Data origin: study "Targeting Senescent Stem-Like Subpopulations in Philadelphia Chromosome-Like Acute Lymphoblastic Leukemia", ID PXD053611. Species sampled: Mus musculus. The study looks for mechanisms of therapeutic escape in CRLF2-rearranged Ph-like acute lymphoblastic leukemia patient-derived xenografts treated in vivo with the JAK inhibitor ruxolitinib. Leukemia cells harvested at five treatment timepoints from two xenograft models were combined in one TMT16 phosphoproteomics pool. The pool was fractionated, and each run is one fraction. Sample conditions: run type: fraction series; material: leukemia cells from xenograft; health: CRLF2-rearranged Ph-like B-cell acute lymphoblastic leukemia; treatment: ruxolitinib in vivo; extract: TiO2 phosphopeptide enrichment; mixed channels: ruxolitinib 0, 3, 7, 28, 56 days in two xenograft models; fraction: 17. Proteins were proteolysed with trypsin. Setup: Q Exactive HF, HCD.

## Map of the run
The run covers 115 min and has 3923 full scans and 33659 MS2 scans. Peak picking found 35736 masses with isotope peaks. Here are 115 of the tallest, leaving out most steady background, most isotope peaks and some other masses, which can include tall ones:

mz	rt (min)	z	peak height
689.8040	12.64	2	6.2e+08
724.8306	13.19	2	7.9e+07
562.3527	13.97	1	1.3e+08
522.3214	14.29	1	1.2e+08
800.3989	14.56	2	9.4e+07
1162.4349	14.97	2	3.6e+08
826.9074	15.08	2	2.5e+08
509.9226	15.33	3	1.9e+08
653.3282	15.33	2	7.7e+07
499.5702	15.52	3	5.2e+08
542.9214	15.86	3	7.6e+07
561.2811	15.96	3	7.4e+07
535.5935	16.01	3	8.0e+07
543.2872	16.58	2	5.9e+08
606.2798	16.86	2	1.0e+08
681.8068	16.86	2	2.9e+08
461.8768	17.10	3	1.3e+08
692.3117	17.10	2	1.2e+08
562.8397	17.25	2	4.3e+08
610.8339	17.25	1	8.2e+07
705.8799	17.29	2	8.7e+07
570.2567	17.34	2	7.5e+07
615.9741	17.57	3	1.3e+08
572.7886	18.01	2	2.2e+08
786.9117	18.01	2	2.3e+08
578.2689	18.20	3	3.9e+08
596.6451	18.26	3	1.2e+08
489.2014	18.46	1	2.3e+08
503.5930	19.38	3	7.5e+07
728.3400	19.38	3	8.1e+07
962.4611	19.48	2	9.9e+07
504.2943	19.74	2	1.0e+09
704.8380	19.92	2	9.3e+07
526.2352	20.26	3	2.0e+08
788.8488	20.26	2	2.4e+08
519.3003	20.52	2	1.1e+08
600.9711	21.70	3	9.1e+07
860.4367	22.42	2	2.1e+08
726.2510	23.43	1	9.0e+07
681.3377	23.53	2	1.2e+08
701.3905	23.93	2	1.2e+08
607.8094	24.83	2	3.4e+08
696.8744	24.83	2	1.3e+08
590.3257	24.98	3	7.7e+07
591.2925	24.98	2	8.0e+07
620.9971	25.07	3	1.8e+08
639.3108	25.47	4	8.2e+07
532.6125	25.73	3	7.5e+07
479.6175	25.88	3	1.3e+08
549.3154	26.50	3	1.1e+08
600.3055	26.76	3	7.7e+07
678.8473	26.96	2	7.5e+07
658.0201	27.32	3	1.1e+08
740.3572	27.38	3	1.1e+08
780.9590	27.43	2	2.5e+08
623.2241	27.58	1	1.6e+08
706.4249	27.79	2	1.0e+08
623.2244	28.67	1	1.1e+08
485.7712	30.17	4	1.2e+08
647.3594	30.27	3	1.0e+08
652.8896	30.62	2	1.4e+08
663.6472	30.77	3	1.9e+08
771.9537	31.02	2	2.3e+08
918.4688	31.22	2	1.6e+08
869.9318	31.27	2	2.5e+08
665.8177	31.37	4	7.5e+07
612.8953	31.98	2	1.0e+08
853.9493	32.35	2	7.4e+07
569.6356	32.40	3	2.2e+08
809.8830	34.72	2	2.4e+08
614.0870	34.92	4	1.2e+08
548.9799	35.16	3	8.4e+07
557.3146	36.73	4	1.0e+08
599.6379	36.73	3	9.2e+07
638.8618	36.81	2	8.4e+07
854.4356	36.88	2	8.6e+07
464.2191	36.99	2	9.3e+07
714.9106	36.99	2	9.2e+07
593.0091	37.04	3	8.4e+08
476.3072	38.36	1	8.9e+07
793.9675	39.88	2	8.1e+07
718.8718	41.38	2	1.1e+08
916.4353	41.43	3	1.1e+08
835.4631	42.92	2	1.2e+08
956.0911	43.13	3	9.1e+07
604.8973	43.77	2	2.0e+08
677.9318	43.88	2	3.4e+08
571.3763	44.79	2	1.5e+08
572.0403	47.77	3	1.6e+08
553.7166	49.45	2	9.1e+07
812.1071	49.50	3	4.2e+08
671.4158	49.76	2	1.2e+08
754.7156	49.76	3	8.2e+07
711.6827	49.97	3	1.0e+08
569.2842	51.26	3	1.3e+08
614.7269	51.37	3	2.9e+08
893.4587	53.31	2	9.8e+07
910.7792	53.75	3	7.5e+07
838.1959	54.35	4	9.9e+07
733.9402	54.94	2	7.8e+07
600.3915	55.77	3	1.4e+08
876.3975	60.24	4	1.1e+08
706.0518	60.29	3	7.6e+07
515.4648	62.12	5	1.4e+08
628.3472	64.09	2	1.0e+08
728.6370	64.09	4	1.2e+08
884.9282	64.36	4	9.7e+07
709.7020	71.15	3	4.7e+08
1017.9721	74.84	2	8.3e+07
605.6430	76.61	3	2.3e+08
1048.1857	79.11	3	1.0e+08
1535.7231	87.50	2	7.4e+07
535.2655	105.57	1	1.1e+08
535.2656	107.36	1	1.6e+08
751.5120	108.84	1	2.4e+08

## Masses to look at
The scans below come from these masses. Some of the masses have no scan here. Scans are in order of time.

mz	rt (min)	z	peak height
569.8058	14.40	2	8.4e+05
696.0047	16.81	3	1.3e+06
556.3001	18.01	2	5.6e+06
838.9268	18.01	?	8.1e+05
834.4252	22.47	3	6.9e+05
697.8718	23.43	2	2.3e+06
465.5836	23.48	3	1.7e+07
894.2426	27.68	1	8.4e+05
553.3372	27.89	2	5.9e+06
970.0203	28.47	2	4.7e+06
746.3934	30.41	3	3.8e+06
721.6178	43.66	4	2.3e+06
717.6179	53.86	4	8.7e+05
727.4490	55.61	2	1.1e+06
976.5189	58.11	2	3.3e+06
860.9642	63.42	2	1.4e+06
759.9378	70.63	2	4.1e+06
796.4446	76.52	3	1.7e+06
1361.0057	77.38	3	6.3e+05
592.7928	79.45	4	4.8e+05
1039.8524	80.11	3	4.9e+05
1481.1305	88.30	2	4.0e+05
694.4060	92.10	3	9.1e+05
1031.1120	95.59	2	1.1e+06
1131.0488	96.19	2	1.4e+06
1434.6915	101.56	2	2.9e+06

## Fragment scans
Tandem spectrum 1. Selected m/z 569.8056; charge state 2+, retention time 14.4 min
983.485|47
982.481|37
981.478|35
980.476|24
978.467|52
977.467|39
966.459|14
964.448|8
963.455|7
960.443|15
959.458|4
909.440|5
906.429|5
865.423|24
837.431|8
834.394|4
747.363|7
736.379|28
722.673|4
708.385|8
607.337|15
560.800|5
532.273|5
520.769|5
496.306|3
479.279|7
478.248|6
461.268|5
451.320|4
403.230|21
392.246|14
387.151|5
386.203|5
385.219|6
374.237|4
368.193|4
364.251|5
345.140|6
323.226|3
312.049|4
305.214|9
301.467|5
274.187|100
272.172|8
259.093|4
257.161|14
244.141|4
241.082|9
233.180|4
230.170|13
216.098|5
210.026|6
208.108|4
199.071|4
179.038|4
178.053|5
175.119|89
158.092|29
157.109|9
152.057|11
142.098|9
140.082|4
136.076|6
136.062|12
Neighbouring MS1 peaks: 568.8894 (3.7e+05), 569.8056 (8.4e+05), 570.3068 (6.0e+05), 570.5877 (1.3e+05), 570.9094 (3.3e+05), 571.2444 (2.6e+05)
What each peak is: 175.119 is y1, 274.187 is y2, 403.230 is y3, 532.273 is y4, 747.363 is y6, 392.246 is b1, 479.279 is b2, 607.337 is b3, 736.379 is b4, 865.423 is b5, 157.109 is y1-H2O, 158.092 is y1-NH3, 257.161 is y2-NH3, 385.219 is y3-H2O, 386.203 is y3-NH3, 461.268 is b2-H2O, 364.251 is a1, 708.385 is a4, 837.431 is a5, 560.800 is p-H2O++, 216.098 is int SQ, 241.082 is int EE-H2O, 259.093 is int EE, 345.140 is int SQE, 387.151 is int QEE, 305.214 is cleaved tag
Peptide matches:
1) [TMTpro]-SSQEEVR: 0.99

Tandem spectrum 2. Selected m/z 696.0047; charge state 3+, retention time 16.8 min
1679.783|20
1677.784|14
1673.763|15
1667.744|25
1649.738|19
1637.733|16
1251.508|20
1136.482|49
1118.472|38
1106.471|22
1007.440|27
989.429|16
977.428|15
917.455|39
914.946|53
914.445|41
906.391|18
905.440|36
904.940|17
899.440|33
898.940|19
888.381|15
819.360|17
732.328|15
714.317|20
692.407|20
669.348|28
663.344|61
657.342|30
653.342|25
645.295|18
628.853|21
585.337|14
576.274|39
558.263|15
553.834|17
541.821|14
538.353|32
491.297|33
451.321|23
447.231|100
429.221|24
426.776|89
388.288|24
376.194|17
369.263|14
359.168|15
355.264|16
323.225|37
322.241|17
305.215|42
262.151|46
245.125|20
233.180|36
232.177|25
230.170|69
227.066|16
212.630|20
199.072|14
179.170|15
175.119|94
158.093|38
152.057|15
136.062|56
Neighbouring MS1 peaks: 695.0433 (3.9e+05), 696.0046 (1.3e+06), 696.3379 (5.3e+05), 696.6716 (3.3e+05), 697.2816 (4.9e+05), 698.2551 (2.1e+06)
What each peak is: 175.119 is y1, 262.151 is y2, 376.194 is y3, 447.231 is y4, 576.274 is y5, 369.263 is b1++, 426.776 is b2++, 491.297 is b3++, 541.821 is b4++, 585.337 is b5++, 628.853 is b6++, 158.093 is y1-NH3, 245.125 is y2-NH3, 359.168 is y3-NH3, 429.221 is y4-H2O, 558.263 is y5-H2O, 645.295 is y6-H3PO4, 732.328 is y7-H3PO4, 819.360 is y8-H3PO4, 906.391 is y9-H3PO4, 1007.440 is y10-H3PO4, 1136.482 is y11-H3PO4, 1251.508 is y12-H3PO4, 663.344 is p-H3PO4+++, 305.215 is cleaved tag
Peptide matches:
1) [TMTpro]-K[TMTpro]DETSSSS[Phospho]EANSR: 0.95

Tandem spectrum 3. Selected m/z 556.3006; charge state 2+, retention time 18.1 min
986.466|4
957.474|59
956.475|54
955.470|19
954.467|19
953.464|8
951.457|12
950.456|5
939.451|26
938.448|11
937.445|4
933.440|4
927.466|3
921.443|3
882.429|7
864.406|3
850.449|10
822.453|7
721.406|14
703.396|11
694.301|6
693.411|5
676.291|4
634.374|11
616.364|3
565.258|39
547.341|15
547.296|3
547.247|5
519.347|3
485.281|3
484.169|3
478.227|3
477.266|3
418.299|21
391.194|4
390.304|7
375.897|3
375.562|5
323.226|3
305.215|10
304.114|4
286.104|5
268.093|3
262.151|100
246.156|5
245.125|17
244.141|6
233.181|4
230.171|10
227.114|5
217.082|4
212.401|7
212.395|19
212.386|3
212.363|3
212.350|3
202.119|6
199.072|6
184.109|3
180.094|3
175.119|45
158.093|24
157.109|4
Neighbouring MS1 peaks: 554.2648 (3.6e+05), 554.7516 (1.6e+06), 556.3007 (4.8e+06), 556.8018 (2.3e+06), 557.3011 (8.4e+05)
What each peak is: 175.119 is y1, 262.151 is y2, 391.194 is y3, 478.227 is y4, 565.258 is y5, 694.301 is y6, 418.299 is b1, 547.341 is b2, 634.374 is b3, 721.406 is b4, 850.449 is b5, 157.109 is y1-H2O, 158.093 is y1-NH3, 244.141 is y2-H2O, 245.125 is y2-NH3, 547.247 is y5-H2O, 676.291 is y6-H2O, 616.364 is b3-H2O, 703.396 is b4-H2O, 390.304 is a1, 519.347 is a2, 693.411 is a4, 822.453 is a5, 547.296 is p-H2O++, 199.072 is int ES-H2O, 217.082 is int ES, 286.104 is int ESS-H2O, 304.114 is int ESS, 305.215 is cleaved tag
Peptide matches:
1) [TMTpro]-LESSESR: 0.99

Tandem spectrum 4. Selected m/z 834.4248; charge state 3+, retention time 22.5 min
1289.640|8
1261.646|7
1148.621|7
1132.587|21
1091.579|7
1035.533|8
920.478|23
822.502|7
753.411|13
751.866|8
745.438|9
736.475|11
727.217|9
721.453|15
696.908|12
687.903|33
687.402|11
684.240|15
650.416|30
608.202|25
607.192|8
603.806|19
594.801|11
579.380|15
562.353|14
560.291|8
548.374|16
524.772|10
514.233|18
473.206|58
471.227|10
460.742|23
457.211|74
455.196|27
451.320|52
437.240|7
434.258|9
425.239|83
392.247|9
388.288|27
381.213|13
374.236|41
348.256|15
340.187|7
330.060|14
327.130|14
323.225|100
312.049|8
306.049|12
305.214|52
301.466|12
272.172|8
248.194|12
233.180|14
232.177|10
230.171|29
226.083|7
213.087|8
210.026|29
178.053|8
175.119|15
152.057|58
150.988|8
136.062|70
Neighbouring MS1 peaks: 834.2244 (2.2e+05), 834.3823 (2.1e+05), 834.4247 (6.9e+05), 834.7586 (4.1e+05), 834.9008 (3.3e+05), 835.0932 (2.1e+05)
What each peak is: 451.320 is y1, 579.380 is y2, 650.416 is y3, 721.453 is y4, 822.502 is y5, 1148.621 is y8, 434.258 is b1, 920.478 is b5, 460.742 is b5++, 524.772 is b6++, 560.291 is b7++, 603.806 is b8++, 594.801 is b8-H2O++, 1289.640 is b9-CH4SO, 305.214 is cleaved tag
Peptide matches:
1) [TMTpro]-ERNTDQASM[Oxidation]PDNTAAQK[TMTpro]: 0.99

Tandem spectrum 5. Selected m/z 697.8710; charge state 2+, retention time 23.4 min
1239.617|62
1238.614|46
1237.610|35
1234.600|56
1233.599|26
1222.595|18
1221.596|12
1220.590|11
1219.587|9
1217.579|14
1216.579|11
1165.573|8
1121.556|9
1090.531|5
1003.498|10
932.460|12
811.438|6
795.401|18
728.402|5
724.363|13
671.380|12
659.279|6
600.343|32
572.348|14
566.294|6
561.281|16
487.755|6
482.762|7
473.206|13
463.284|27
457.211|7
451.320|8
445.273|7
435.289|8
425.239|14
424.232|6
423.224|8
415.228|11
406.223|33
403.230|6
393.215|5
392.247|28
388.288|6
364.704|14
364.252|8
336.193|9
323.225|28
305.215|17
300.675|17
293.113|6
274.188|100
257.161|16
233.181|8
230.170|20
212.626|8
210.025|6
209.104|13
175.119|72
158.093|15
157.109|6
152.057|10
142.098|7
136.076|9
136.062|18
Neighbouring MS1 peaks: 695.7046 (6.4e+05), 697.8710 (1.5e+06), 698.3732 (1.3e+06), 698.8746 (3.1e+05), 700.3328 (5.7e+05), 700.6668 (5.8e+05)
What each peak is: 175.119 is y1, 274.188 is y2, 403.230 is y3, 566.294 is y4, 724.363 is y6, 795.401 is y7, 932.460 is y8, 1003.498 is y9, 392.247 is b1, 463.284 is b2, 600.343 is b3, 671.380 is b4, 728.402 is b5, 364.704 is b5++, 415.228 is b6++, 1121.556 is b8, 561.281 is b8++, 157.109 is y1-H2O, 158.093 is y1-NH3, 257.161 is y2-NH3, 445.273 is b2-H2O, 811.438 is b6-H2O, 406.223 is b6-H2O++, 487.755 is b7-H2O++, 364.252 is a1, 435.289 is a2, 572.348 is a3, 209.104 is int AH, 293.113 is int YE, 136.076 is imm(Y), 305.215 is cleaved tag
Peptide matches:
1) [TMTpro]-SAHAGTYEVR: 0.99

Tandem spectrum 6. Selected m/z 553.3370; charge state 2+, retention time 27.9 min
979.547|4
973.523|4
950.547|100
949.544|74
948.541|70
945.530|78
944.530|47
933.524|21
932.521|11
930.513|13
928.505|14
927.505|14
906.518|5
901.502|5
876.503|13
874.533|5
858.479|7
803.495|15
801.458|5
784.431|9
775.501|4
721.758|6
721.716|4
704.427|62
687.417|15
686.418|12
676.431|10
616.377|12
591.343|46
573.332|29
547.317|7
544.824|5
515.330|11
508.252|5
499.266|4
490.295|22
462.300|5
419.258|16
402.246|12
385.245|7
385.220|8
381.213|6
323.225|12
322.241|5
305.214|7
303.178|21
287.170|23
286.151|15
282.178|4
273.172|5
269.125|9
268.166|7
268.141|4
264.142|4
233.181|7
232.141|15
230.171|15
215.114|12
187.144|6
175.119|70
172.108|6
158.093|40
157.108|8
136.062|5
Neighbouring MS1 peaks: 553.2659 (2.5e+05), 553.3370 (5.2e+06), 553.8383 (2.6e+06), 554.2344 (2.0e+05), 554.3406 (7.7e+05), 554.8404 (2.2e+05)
What each peak is: 175.119 is y1, 232.141 is y2, 303.178 is y3, 402.246 is y4, 687.417 is y7, 419.258 is b1, 704.427 is b4, 803.495 is b5, 874.533 is b6, 157.108 is y1-H2O, 158.093 is y1-NH3, 215.114 is y2-NH3, 286.151 is y3-NH3, 385.220 is y4-NH3, 686.418 is b4-H2O, 676.431 is a4, 775.501 is a5, 544.824 is p-NH3++, 385.245 is int ITAV, 305.214 is cleaved tag
Peptide matches:
1) [TMTpro]-NITAVAGR: 0.70
2) none of these: 0.30

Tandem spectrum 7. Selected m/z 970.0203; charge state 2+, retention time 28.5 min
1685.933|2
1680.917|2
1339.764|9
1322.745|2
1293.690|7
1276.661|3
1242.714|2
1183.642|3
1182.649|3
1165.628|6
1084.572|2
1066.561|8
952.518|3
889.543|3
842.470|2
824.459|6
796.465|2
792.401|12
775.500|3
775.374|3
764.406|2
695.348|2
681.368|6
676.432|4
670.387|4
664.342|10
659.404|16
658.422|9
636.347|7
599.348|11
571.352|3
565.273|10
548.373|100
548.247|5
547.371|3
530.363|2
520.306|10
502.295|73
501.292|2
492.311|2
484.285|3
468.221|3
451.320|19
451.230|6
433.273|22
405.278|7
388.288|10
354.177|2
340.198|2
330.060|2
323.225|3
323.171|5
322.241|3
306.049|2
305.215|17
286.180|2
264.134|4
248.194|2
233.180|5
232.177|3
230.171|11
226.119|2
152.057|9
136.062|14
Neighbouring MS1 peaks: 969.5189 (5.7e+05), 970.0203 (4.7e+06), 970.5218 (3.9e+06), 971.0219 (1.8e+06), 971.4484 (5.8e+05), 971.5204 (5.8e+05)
What each peak is: 451.320 is y1, 548.373 is y2, 676.432 is y3, 775.500 is y4, 889.543 is y5, 1242.714 is y8, 1339.764 is y9, 670.387 is y9++, 433.273 is b1, 530.363 is y2-H2O, 658.422 is y3-H2O, 659.404 is y3-NH3, 1322.745 is y9-NH3, 502.295 is b2-H3PO4, 599.348 is b3-H3PO4, 824.459 is b5-H3PO4, 952.518 is b6-H3PO4, 1066.561 is b7-H3PO4, 1165.628 is b8-H3PO4, 1293.690 is b9-H3PO4, 405.278 is a1, 226.119 is int PQ, 323.171 is int PPQ, 354.177 is int PQQ, 451.230 is int PPQQ, 468.221 is int PQQN, 565.273 is int PPQQN, 664.342 is int PPQQNV, 695.348 is int PQQNVQ, 305.215 is cleaved tag
Peptide matches:
1) [TMTpro]-QS[Phospho]PPQQNVQPK[TMTpro]: 0.99

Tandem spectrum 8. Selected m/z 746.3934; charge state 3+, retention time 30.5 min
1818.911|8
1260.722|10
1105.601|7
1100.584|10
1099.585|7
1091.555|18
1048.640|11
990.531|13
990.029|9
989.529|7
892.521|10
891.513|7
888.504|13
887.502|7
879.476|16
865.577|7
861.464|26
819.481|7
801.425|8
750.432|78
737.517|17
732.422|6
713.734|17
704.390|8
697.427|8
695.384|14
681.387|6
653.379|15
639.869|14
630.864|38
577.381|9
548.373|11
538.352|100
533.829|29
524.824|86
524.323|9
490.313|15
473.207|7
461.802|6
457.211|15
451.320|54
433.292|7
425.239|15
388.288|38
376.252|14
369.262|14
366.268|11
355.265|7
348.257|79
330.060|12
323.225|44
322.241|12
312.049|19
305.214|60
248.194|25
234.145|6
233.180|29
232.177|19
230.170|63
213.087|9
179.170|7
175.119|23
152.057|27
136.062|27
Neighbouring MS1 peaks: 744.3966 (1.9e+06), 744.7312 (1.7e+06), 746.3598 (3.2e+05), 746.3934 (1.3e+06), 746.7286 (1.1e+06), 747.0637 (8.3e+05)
What each peak is: 451.320 is y1, 538.352 is y2, 653.379 is y3, 750.432 is y4, 879.476 is y5, 1091.555 is y7, 737.517 is b1, 369.262 is b1++, 865.577 is b2, 433.292 is b2++, 461.802 is b3++, 490.313 is b4++, 732.422 is y4-H2O, 861.464 is y5-H2O, 1048.640 is b5-H3PO4, 524.824 is b5-H3PO4++, 1260.722 is b7-H3PO4, 630.864 is b7-H3PO4++, 695.384 is b8-H3PO4++, 801.425 is b10-H3PO4++, 713.734 is p-H3PO4+++, 213.087 is int PD, 305.214 is cleaved tag
Peptide matches:
1) [TMTpro]-K[TMTpro]QGGS[Phospho]PDEPDSK[TMTpro]: 0.99

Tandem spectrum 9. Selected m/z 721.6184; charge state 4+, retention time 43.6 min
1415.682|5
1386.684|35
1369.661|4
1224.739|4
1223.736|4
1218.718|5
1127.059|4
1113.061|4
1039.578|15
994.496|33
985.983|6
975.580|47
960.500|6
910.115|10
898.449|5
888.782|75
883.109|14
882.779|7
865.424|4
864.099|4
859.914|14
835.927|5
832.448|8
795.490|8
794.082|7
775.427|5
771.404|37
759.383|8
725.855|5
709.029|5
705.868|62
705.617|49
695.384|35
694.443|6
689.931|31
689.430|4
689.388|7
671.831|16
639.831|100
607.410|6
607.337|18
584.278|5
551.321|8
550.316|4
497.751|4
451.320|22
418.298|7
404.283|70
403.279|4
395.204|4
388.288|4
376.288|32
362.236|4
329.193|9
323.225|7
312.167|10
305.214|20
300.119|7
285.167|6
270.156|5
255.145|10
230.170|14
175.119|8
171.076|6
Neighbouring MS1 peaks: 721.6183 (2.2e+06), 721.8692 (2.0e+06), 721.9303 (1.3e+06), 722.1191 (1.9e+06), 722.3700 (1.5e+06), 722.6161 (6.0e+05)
What each peak is: 175.119 is y1, 329.193 is y3, 759.383 is y7, 671.831 is y13++, 362.236 is b1, 550.316 is b3, 607.337 is b4, 775.427 is b6, 832.448 is b7, 551.321 is b9++, 771.404 is b14++, 709.029 is b20+++, 255.145 is y2-NH3, 312.167 is y3-NH3, 695.384 is y7-CH4SO, 994.496 is y10-CH4SO, 639.831 is y13-CH4SO++, 705.617 is p-CH4SO++++, 305.214 is cleaved tag, 705.868 is p-CH4SO++++ M+1
Peptide matches:
1) [TMTpro]-GSTGPAGIRGPNGDAGRP[Oxidation]GEP[Oxidation]GLM[Oxidation]GPR: 0.35
2) none of these: 0.65

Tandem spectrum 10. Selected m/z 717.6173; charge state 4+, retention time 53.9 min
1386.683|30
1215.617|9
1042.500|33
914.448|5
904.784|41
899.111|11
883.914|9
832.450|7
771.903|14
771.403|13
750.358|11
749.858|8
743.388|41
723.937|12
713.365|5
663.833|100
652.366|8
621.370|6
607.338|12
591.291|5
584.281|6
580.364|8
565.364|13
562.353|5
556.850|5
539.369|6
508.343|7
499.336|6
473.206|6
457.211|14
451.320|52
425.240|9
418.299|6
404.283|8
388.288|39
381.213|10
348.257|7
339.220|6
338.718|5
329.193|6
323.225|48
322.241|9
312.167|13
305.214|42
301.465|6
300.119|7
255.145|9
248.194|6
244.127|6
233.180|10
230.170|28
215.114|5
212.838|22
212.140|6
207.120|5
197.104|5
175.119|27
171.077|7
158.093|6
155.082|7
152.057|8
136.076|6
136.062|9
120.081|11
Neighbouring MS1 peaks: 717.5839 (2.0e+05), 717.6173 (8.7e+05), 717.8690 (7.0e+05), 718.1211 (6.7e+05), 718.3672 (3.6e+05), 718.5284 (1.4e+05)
What each peak is: 175.119 is y1, 329.193 is y3, 743.388 is y7, 1042.500 is y10, 663.833 is y13++, 749.858 is y15++, 883.914 is y18++, 607.338 is b4, 832.450 is b7, 771.403 is b14++, 158.093 is y1-NH3, 255.145 is y2-NH3, 312.167 is y3-NH3, 591.291 is y11-NH3++, 713.365 is p-NH3++++, 300.119 is int P[Oxidation]GE, 305.214 is cleaved tag, 750.358 is y15++ M+1, 771.903 is b14++ M+1
Peptide matches:
1) [TMTpro]-GSTGPAGIRGPNGDAGRP[Oxidation]GEP[Oxidation]GLMGPR: 0.30
2) [TMTpro]-GSTGPAGIRGPNGDAGRP[Oxidation]GEPGLM[Oxidation]GPR: 0.05
3) none of these: 0.65
Localization is not certain.

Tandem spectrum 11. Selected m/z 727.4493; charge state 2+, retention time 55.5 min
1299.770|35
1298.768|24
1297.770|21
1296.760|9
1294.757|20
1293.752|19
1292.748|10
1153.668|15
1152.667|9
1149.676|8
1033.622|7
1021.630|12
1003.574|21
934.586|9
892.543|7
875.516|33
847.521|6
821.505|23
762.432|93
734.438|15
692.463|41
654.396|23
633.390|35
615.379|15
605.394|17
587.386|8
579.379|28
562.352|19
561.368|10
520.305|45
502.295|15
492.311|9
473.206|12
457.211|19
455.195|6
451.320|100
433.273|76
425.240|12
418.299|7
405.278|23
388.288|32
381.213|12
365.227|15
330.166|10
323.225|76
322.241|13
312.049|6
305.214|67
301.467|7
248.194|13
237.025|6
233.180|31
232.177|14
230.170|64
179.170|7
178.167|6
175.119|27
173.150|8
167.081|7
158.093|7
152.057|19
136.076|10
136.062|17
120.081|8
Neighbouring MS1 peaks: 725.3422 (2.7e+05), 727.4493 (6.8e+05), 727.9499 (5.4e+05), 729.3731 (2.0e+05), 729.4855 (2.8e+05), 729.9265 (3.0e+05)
What each peak is: 451.320 is y1, 579.379 is y2, 692.463 is y3, 821.505 is y4, 934.586 is y5, 1021.630 is y6, 433.273 is b1, 520.305 is b2, 633.390 is b3, 762.432 is b4, 875.516 is b5, 1003.574 is b6, 561.368 is y2-H2O, 562.352 is y2-NH3, 502.295 is b2-H2O, 615.379 is b3-H2O, 405.278 is a1, 492.311 is a2, 605.394 is a3, 734.438 is a4, 847.521 is a5, 330.166 is int SLE, 305.214 is cleaved tag
Peptide matches:
1) [TMTpro]-QSLELQK[TMTpro]: 0.90
2) [TMTpro]-QSLEIQK[TMTpro]: 0.10
The sequence fits with Ile and with Leu.

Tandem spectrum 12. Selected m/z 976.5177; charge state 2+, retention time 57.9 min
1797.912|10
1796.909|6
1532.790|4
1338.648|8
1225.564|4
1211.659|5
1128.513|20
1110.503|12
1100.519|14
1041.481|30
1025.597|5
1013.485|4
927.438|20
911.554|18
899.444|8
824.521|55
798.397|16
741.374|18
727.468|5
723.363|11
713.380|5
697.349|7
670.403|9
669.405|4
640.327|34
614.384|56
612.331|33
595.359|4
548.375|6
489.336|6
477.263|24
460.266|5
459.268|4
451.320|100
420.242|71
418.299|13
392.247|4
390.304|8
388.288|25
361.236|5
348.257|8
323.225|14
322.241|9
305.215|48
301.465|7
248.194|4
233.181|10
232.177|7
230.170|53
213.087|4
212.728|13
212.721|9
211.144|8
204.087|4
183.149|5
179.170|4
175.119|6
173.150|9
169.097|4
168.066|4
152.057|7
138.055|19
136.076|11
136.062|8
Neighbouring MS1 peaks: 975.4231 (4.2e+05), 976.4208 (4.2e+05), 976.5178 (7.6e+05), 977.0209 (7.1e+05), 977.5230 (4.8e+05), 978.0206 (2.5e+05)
What each peak is: 451.320 is y1, 614.384 is y2, 727.468 is y3, 824.521 is y4, 911.554 is y5, 1025.597 is y6, 1211.659 is y8, 1532.790 is y11, 420.242 is b1, 477.263 is b2, 640.327 is b3, 741.374 is b4, 798.397 is b5, 927.438 is b6, 1041.481 is b7, 1128.513 is b8, 1225.564 is b9, 1338.648 is b10, 723.363 is b4-H2O, 1110.503 is b8-H2O, 392.247 is a1, 612.331 is a3, 713.380 is a4, 899.444 is a6, 1013.485 is a7, 1100.519 is a8, 183.149 is int PL-CO, 211.144 is int PL, 136.076 is imm(Y), 305.215 is cleaved tag
Peptide matches:
1) [TMTpro]-DGYTGENSPLYK[TMTpro]: 0.99

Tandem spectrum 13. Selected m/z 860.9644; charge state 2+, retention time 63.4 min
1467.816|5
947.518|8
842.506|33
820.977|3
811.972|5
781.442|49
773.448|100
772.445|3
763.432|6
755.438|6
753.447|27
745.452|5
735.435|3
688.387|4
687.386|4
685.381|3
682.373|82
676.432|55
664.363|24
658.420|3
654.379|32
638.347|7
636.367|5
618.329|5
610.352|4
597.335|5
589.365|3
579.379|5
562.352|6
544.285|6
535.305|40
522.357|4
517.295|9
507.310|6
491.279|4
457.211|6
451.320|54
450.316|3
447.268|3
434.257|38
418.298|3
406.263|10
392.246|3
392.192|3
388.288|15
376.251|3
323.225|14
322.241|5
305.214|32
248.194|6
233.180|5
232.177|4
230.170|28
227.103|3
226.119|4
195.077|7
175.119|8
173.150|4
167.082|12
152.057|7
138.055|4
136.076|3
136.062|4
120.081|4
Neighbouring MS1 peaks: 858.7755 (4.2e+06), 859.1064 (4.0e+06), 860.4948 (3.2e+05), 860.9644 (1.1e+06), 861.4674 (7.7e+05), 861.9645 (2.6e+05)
What each peak is: 451.320 is y1, 579.379 is y2, 676.432 is y3, 434.257 is b1, 535.305 is b2, 682.373 is b3, 781.442 is b4, 562.352 is y2-NH3, 658.420 is y3-H2O, 745.452 is y4-H3PO4, 842.506 is y5-H3PO4, 517.295 is b2-H2O, 664.363 is b3-H2O, 763.432 is b4-H2O, 947.518 is b6-H3PO4, 406.263 is a1, 507.310 is a2, 654.379 is a3, 753.447 is a4, 811.972 is p-H3PO4++, 226.119 is int PQ, 120.081 is imm(F), 305.214 is cleaved tag
Peptide matches:
1) [TMTpro]-ETFVPS[Phospho]PQK[TMTpro]: 0.99

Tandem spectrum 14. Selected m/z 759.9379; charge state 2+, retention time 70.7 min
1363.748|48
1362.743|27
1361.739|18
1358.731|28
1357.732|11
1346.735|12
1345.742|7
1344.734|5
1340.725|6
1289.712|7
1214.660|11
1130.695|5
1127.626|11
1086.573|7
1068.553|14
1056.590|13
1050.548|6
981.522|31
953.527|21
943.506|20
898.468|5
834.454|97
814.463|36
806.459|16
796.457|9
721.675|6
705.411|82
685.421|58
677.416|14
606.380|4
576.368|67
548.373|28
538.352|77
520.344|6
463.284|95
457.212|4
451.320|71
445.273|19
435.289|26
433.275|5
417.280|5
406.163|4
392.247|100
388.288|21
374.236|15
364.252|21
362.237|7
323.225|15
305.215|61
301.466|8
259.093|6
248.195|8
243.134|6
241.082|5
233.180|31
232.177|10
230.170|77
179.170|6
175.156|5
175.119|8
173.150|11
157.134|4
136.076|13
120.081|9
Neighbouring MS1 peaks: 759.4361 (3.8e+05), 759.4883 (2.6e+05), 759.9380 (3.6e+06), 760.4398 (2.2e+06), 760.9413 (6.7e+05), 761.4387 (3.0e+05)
What each peak is: 451.320 is y1, 538.352 is y2, 685.421 is y3, 814.463 is y4, 943.506 is y5, 1056.590 is y6, 1127.626 is y7, 392.247 is b1, 463.284 is b2, 576.368 is b3, 705.411 is b4, 834.454 is b5, 981.522 is b6, 1068.553 is b7, 520.344 is y2-H2O, 796.457 is y4-H2O, 445.273 is b2-H2O, 1050.548 is b7-H2O, 364.252 is a1, 435.289 is a2, 548.373 is a3, 677.416 is a4, 806.459 is a5, 953.527 is a6, 241.082 is int EE-H2O, 243.134 is int LE, 259.093 is int EE, 406.163 is int EEF, 120.081 is imm(F), 305.215 is cleaved tag
Peptide matches:
1) [TMTpro]-SALEEFSK[TMTpro]: 0.99

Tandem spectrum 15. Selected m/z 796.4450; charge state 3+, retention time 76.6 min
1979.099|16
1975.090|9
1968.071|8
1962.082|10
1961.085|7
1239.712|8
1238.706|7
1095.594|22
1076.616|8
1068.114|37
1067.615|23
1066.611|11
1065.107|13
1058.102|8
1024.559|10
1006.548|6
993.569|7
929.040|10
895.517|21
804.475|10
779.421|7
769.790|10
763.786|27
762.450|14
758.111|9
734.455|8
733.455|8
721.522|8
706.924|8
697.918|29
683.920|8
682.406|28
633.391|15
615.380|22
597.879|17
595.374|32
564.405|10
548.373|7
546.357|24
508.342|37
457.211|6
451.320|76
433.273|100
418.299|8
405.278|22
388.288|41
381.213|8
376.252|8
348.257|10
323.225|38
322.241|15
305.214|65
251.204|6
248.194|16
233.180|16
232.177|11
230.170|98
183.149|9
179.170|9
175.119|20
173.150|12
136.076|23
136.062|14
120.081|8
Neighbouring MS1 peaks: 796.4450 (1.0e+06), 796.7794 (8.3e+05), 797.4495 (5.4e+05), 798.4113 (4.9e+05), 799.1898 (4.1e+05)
What each peak is: 451.320 is y1, 508.342 is y2, 595.374 is y3, 682.406 is y4, 895.517 is y6, 1024.559 is y7, 1095.594 is y8, 433.273 is b1, 546.357 is b2, 779.421 is y5-NH3, 1006.548 is y7-H2O, 929.040 is y12-H3PO4++, 615.380 is b3-H3PO4, 762.450 is b4-H3PO4, 597.879 is b5-H3PO4++, 633.391 is b6-H3PO4++, 697.918 is b7-H3PO4++, 804.475 is b9-H3PO4++, 405.278 is a1, 763.786 is p-H3PO4+++, 120.081 is imm(F), 305.214 is cleaved tag
Peptide matches:
1) [TMTpro]-QIS[Phospho]FK[TMTpro]AEVNSSGK[TMTpro]: 0.99

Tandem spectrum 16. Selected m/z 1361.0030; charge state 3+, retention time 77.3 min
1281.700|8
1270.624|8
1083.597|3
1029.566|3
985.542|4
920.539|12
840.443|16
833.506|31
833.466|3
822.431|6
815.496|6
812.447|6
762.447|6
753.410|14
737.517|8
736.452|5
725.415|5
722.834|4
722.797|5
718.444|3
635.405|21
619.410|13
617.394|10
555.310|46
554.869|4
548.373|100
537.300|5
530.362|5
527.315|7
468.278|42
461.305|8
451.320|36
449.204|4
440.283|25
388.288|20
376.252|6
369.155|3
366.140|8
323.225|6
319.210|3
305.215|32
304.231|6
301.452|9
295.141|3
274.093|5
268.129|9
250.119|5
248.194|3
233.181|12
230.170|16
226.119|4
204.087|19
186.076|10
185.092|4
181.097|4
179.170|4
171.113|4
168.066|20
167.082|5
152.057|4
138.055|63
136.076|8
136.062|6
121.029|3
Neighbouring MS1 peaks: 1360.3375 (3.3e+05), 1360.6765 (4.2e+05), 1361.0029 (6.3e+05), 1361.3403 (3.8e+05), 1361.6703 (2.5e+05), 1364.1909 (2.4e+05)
What each peak is: 451.320 is y1, 548.373 is y2, 635.405 is y3, 736.452 is y4, 833.506 is y5, 920.539 is y6, 1083.597 is y7, 1281.700 is y9, 468.278 is b1, 555.310 is b2, 753.410 is b4, 840.443 is b5, 530.362 is y2-H2O, 617.394 is y3-H2O, 718.444 is y4-H2O, 815.496 is y5-H2O, 537.300 is b2-H2O, 822.431 is b5-H2O, 1270.624 is b9-H3PO4, 440.283 is a1, 527.315 is a2, 725.415 is a4, 812.447 is a5, 167.082 is int SP-H2O, 185.092 is int SP, 449.204 is int SPTY, 136.076 is imm(Y), 305.215 is cleaved tag
Peptide matches:
1) [TMTpro]-YSPTSPTYS[Phospho]PTSPK[TMTpro]YSPTS[Phospho]PTYSPTSPK[TMTpro] picked at isotope +2: 0.35
2) [TMTpro]-YSPTSPTYS[Phospho]PTSPK[TMTpro]YS[Phospho]PTSPTYSPTSPK[TMTpro] picked at isotope +2: 0.25
3) [TMTpro]-YSPTSPTYS[Phospho]PTS[Phospho]PK[TMTpro]YSPTSPTYSPTSPK[TMTpro] picked at isotope +2: 0.10
4) [TMTpro]-YSPTSPTYS[Phospho]PTSPK[TMTpro]YSPT[Phospho]SPTYSPTSPK[TMTpro] picked at isotope +2: 0.05
5) none of these: 0.25
Localization is not certain.

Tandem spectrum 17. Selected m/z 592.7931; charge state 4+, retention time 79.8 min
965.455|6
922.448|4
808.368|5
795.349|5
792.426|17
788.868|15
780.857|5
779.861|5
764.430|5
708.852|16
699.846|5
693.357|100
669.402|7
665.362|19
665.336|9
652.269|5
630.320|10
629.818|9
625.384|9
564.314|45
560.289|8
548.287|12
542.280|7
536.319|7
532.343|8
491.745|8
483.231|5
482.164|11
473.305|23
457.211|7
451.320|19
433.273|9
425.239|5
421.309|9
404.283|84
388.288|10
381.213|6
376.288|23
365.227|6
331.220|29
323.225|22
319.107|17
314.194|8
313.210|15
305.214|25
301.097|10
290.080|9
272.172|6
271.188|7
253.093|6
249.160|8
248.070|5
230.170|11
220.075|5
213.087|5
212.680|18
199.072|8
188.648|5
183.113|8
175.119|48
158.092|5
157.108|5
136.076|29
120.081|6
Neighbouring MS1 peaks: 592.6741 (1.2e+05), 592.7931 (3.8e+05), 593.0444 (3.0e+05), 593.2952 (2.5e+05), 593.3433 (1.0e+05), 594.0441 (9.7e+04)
What each peak is: 175.119 is y1, 331.220 is y2, 560.289 is y4, 491.745 is y8++, 548.287 is y9++, 629.818 is y10++, 665.336 is y11++, 708.852 is y12++, 788.868 is y13++, 404.283 is b1, 564.314 is b2, 693.357 is b3, 792.426 is b4, 157.108 is y1-H2O, 158.092 is y1-NH3, 313.210 is y2-H2O, 314.194 is y2-NH3, 542.280 is y4-H2O, 795.349 is y6-NH3, 965.455 is y8-NH3, 483.231 is y8-NH3++, 699.846 is y12-H2O++, 779.861 is y13-H2O++, 376.288 is a1, 536.319 is a2, 665.362 is a3, 764.430 is a4, 220.075 is int C[Carbamidomethyl]S-CO, 248.070 is int C[Carbamidomethyl]S, 253.093 is int HD, 290.080 is int C[Carbamidomethyl]E, 301.097 is int C[Carbamidomethyl]SA-H2O, 319.107 is int C[Carbamidomethyl]SA, 482.164 is int HDND, 136.076 is imm(Y), 305.214 is cleaved tag, 630.320 is y10++ M+1
Peptide matches:
1) [TMTpro]-VC[Carbamidomethyl]EVC[Carbamidomethyl]SAYLGLHDNDRR: 0.99

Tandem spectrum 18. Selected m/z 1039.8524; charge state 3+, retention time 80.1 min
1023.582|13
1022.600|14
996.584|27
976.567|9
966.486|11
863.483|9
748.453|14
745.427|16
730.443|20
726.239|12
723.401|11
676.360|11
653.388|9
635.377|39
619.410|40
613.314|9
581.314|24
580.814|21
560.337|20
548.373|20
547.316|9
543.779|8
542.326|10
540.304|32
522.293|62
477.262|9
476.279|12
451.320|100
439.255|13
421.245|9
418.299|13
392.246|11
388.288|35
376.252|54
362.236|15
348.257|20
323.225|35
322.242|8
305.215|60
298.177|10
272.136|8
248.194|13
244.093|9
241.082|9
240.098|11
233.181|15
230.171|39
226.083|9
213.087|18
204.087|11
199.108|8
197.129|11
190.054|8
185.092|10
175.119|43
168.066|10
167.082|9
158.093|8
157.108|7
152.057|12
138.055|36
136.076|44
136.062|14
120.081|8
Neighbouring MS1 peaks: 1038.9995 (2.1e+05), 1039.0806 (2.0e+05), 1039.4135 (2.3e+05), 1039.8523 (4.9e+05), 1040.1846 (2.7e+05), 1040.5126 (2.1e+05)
What each peak is: no ion series assigned
Peptide matches: unassigned

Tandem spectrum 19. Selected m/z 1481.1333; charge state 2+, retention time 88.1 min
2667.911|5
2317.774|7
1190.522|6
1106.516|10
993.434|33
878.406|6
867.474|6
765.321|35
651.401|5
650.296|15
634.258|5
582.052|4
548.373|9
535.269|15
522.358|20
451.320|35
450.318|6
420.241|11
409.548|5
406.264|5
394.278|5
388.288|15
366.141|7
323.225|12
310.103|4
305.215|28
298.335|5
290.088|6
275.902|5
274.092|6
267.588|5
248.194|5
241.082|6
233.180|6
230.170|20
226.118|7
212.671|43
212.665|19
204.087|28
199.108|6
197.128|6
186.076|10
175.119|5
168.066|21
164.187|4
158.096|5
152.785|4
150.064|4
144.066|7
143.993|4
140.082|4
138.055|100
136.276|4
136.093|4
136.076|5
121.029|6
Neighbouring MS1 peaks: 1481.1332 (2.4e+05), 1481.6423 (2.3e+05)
What each peak is: 451.320 is y1, 522.358 is y2, 651.401 is y3, 867.474 is y5, 420.241 is b1, 535.269 is b2, 650.296 is b3, 765.321 is b4, 878.406 is b5, 993.434 is b6, 1106.516 is b7, 305.215 is cleaved tag
Peptide matches:
1) [TMTpro]-DDDDIDLFGS[Phospho]DDEEESEEAK[TMTpro]: 0.95

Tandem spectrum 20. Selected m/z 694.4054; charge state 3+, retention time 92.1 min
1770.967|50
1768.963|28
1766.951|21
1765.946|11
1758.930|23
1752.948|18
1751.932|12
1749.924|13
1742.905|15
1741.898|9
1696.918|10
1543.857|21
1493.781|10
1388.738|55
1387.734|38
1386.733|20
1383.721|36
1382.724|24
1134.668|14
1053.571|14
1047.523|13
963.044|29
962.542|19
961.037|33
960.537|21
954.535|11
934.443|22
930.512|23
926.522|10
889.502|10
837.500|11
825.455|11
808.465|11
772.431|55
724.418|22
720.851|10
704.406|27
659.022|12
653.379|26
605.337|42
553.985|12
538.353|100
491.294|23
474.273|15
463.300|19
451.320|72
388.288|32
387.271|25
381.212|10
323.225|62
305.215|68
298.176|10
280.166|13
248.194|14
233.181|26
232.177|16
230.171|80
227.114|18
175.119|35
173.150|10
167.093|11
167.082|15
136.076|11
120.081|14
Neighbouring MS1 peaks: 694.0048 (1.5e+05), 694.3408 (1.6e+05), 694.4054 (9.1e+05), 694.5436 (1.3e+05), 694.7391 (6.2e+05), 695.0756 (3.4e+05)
What each peak is: 451.320 is y1, 538.353 is y2, 653.379 is y3, 724.418 is y4, 837.500 is y5, 1134.668 is y8, 491.294 is b1, 605.337 is b2, 704.406 is b3, 474.273 is b5++, 1543.857 is b11, 772.431 is b11++, 930.512 is b5-NH3, 463.300 is a1, 280.166 is int PSL-H2O, 298.176 is int PSL, 305.215 is cleaved tag
Peptide matches:
1) [TMTpro]-WNVSRPSLLADSK[TMTpro]: 0.99

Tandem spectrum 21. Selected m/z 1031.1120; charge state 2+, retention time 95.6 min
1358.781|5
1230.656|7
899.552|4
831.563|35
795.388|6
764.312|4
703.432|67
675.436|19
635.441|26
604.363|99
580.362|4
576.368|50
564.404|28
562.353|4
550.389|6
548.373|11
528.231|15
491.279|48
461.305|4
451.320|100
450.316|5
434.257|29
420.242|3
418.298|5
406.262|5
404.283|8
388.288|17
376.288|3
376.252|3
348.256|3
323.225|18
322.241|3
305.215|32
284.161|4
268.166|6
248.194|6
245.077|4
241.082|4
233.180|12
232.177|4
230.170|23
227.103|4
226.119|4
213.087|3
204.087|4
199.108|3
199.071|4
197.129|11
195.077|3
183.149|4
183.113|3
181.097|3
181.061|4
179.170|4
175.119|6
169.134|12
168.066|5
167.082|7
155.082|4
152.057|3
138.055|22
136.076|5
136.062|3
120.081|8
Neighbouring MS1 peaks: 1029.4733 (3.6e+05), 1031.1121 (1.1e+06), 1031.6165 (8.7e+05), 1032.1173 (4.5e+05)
What each peak is: 451.320 is y1, 564.404 is y2, 635.441 is y3, 831.563 is y5, 1358.781 is y10, 434.257 is b1, 491.279 is b2, 604.363 is b3, 703.432 is b4, 899.552 is b6, 1230.656 is b9, 406.262 is a1, 576.368 is a3, 675.436 is a4, 169.134 is int VP-CO, 197.129 is int VP, 213.087 is int DP, 245.077 is int ED, 268.166 is int PVA, 284.161 is int PVS, 528.231 is int PVSED, 305.215 is cleaved tag
Peptide matches:
1) [TMTpro]-EGLVPVSEDPVAIK[TMTpro]: 0.99

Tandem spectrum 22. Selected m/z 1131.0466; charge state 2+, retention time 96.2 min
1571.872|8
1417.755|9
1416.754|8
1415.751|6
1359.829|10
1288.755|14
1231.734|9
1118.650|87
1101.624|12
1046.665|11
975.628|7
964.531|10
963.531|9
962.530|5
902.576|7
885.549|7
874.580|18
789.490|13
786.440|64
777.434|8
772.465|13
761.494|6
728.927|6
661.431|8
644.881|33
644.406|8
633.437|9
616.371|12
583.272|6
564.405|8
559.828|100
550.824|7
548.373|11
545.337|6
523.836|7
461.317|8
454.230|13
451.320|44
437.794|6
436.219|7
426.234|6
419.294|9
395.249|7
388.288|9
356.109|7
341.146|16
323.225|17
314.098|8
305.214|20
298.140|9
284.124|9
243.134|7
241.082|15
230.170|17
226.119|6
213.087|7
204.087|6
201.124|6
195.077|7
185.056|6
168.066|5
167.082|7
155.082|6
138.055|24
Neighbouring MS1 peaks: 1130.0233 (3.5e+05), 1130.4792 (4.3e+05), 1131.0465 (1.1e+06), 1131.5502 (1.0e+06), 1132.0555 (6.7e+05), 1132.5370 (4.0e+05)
What each peak is: 461.317 is b1, 661.431 is b3, 789.490 is b4, 902.576 is b5, 1118.650 is b7, 1231.734 is b8, 616.371 is b8++, 1288.755 is b9, 644.881 is b9++, 545.337 is b2-NH3, 644.406 is b3-NH3, 772.465 is b4-NH3, 885.549 is b5-NH3, 1101.624 is b7-NH3, 728.927 is b11-H3PO4++, 1571.872 is b12-H3PO4, 786.440 is b12-H3PO4++, 633.437 is a3, 761.494 is a4, 874.580 is a5, 305.214 is cleaved tag
Peptide matches:
1) [TMTpro]-RTVQLTDLGVS[Phospho]DLEEDS: 0.99

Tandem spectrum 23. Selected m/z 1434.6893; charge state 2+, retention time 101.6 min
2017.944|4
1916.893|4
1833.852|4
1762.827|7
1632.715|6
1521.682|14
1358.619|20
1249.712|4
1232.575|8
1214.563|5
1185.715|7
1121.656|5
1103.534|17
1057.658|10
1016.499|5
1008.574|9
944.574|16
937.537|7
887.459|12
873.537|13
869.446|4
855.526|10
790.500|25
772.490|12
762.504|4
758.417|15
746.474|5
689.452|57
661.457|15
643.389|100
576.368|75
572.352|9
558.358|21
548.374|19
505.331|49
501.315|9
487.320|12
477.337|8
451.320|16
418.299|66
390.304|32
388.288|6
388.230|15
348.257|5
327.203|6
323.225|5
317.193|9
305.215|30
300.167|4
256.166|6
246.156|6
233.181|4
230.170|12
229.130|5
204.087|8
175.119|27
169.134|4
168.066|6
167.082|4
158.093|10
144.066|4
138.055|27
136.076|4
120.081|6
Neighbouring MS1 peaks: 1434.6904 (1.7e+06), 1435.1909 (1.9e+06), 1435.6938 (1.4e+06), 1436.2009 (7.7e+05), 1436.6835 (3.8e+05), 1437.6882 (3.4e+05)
What each peak is: 175.119 is y1, 246.156 is y2, 317.193 is y3, 388.230 is y4, 501.315 is y5, 572.352 is y6, 643.389 is y7, 758.417 is y8, 887.459 is y9, 1016.499 is y10, 1103.534 is y11, 1232.575 is y12, 418.299 is b1, 505.331 is b2, 576.368 is b3, 689.452 is b4, 790.500 is b5, 937.537 is b6, 1008.574 is b7, 1121.656 is b8, 1249.712 is b9, 158.093 is y1-NH3, 229.130 is y2-NH3, 300.167 is y3-NH3, 869.446 is y9-H2O, 1214.563 is y12-H2O, 1358.619 is y14-H3PO4, 1521.682 is y15-H3PO4, 1762.827 is y17-H3PO4, 1833.852 is y18-H3PO4, 487.320 is b2-H2O, 558.358 is b3-H2O, 772.490 is b5-H2O, 873.537 is b6-CH4SO, 944.574 is b7-CH4SO, 1057.658 is b8-CH4SO, 1185.715 is b9-CH4SO, 390.304 is a1, 477.337 is a2, 548.374 is a3, 661.457 is a4, 762.504 is a5, 256.166 is int AAL, 327.203 is int AALA, 136.076 is imm(Y), 305.215 is cleaved tag
Peptide matches:
1) [TMTpro]-LSAITM[Oxidation]ALQYGS[Phospho]ESEEDAALAAAR: 0.99

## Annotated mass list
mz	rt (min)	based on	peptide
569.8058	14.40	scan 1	[TMTpro]-SSQEEVR
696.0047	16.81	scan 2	[TMTpro]-K[TMTpro]DETSSSS[Phospho]EANSR
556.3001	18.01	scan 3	[TMTpro]-LESSESR
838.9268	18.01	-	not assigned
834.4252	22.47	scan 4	[TMTpro]-ERNTDQASM[Oxidation]PDNTAAQK[TMTpro]
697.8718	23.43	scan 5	[TMTpro]-SAHAGTYEVR
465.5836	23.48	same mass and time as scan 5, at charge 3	[TMTpro]-SAHAGTYEVR
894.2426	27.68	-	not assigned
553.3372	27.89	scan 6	[TMTpro]-NITAVAGR (uncertain)
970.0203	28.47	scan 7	[TMTpro]-QS[Phospho]PPQQNVQPK[TMTpro]
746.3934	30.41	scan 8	[TMTpro]-K[TMTpro]QGGS[Phospho]PDEPDSK[TMTpro]
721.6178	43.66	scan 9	[TMTpro]-GSTGPAGIRGPNGDAGRP[Oxidation]GEP[Oxidation]GLM[Oxidation]GPR (only a guess)
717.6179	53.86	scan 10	[TMTpro]-GSTGPAGIRGPNGDAGRP[Oxidation]GEP[Oxidation]GLMGPR (only a guess)
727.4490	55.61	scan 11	[TMTpro]-QSLELQK[TMTpro]
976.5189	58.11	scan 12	[TMTpro]-DGYTGENSPLYK[TMTpro]
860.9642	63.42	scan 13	[TMTpro]-ETFVPS[Phospho]PQK[TMTpro]
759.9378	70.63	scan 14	[TMTpro]-SALEEFSK[TMTpro]
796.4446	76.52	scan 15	[TMTpro]-QIS[Phospho]FK[TMTpro]AEVNSSGK[TMTpro]
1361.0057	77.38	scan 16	[TMTpro]-YSPTSPTYS[Phospho]PTSPK[TMTpro]YSPTS[Phospho]PTYSPTSPK[TMTpro] picked at isotope +2 (only a guess)
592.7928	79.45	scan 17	[TMTpro]-VC[Carbamidomethyl]EVC[Carbamidomethyl]SAYLGLHDNDRR
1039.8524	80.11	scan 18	not assigned
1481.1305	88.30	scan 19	[TMTpro]-DDDDIDLFGS[Phospho]DDEEESEEAK[TMTpro]
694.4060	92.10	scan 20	[TMTpro]-WNVSRPSLLADSK[TMTpro]
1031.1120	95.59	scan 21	[TMTpro]-EGLVPVSEDPVAIK[TMTpro]
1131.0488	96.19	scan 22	[TMTpro]-RTVQLTDLGVS[Phospho]DLEEDS
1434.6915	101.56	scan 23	[TMTpro]-LSAITM[Oxidation]ALQYGS[Phospho]ESEEDAALAAAR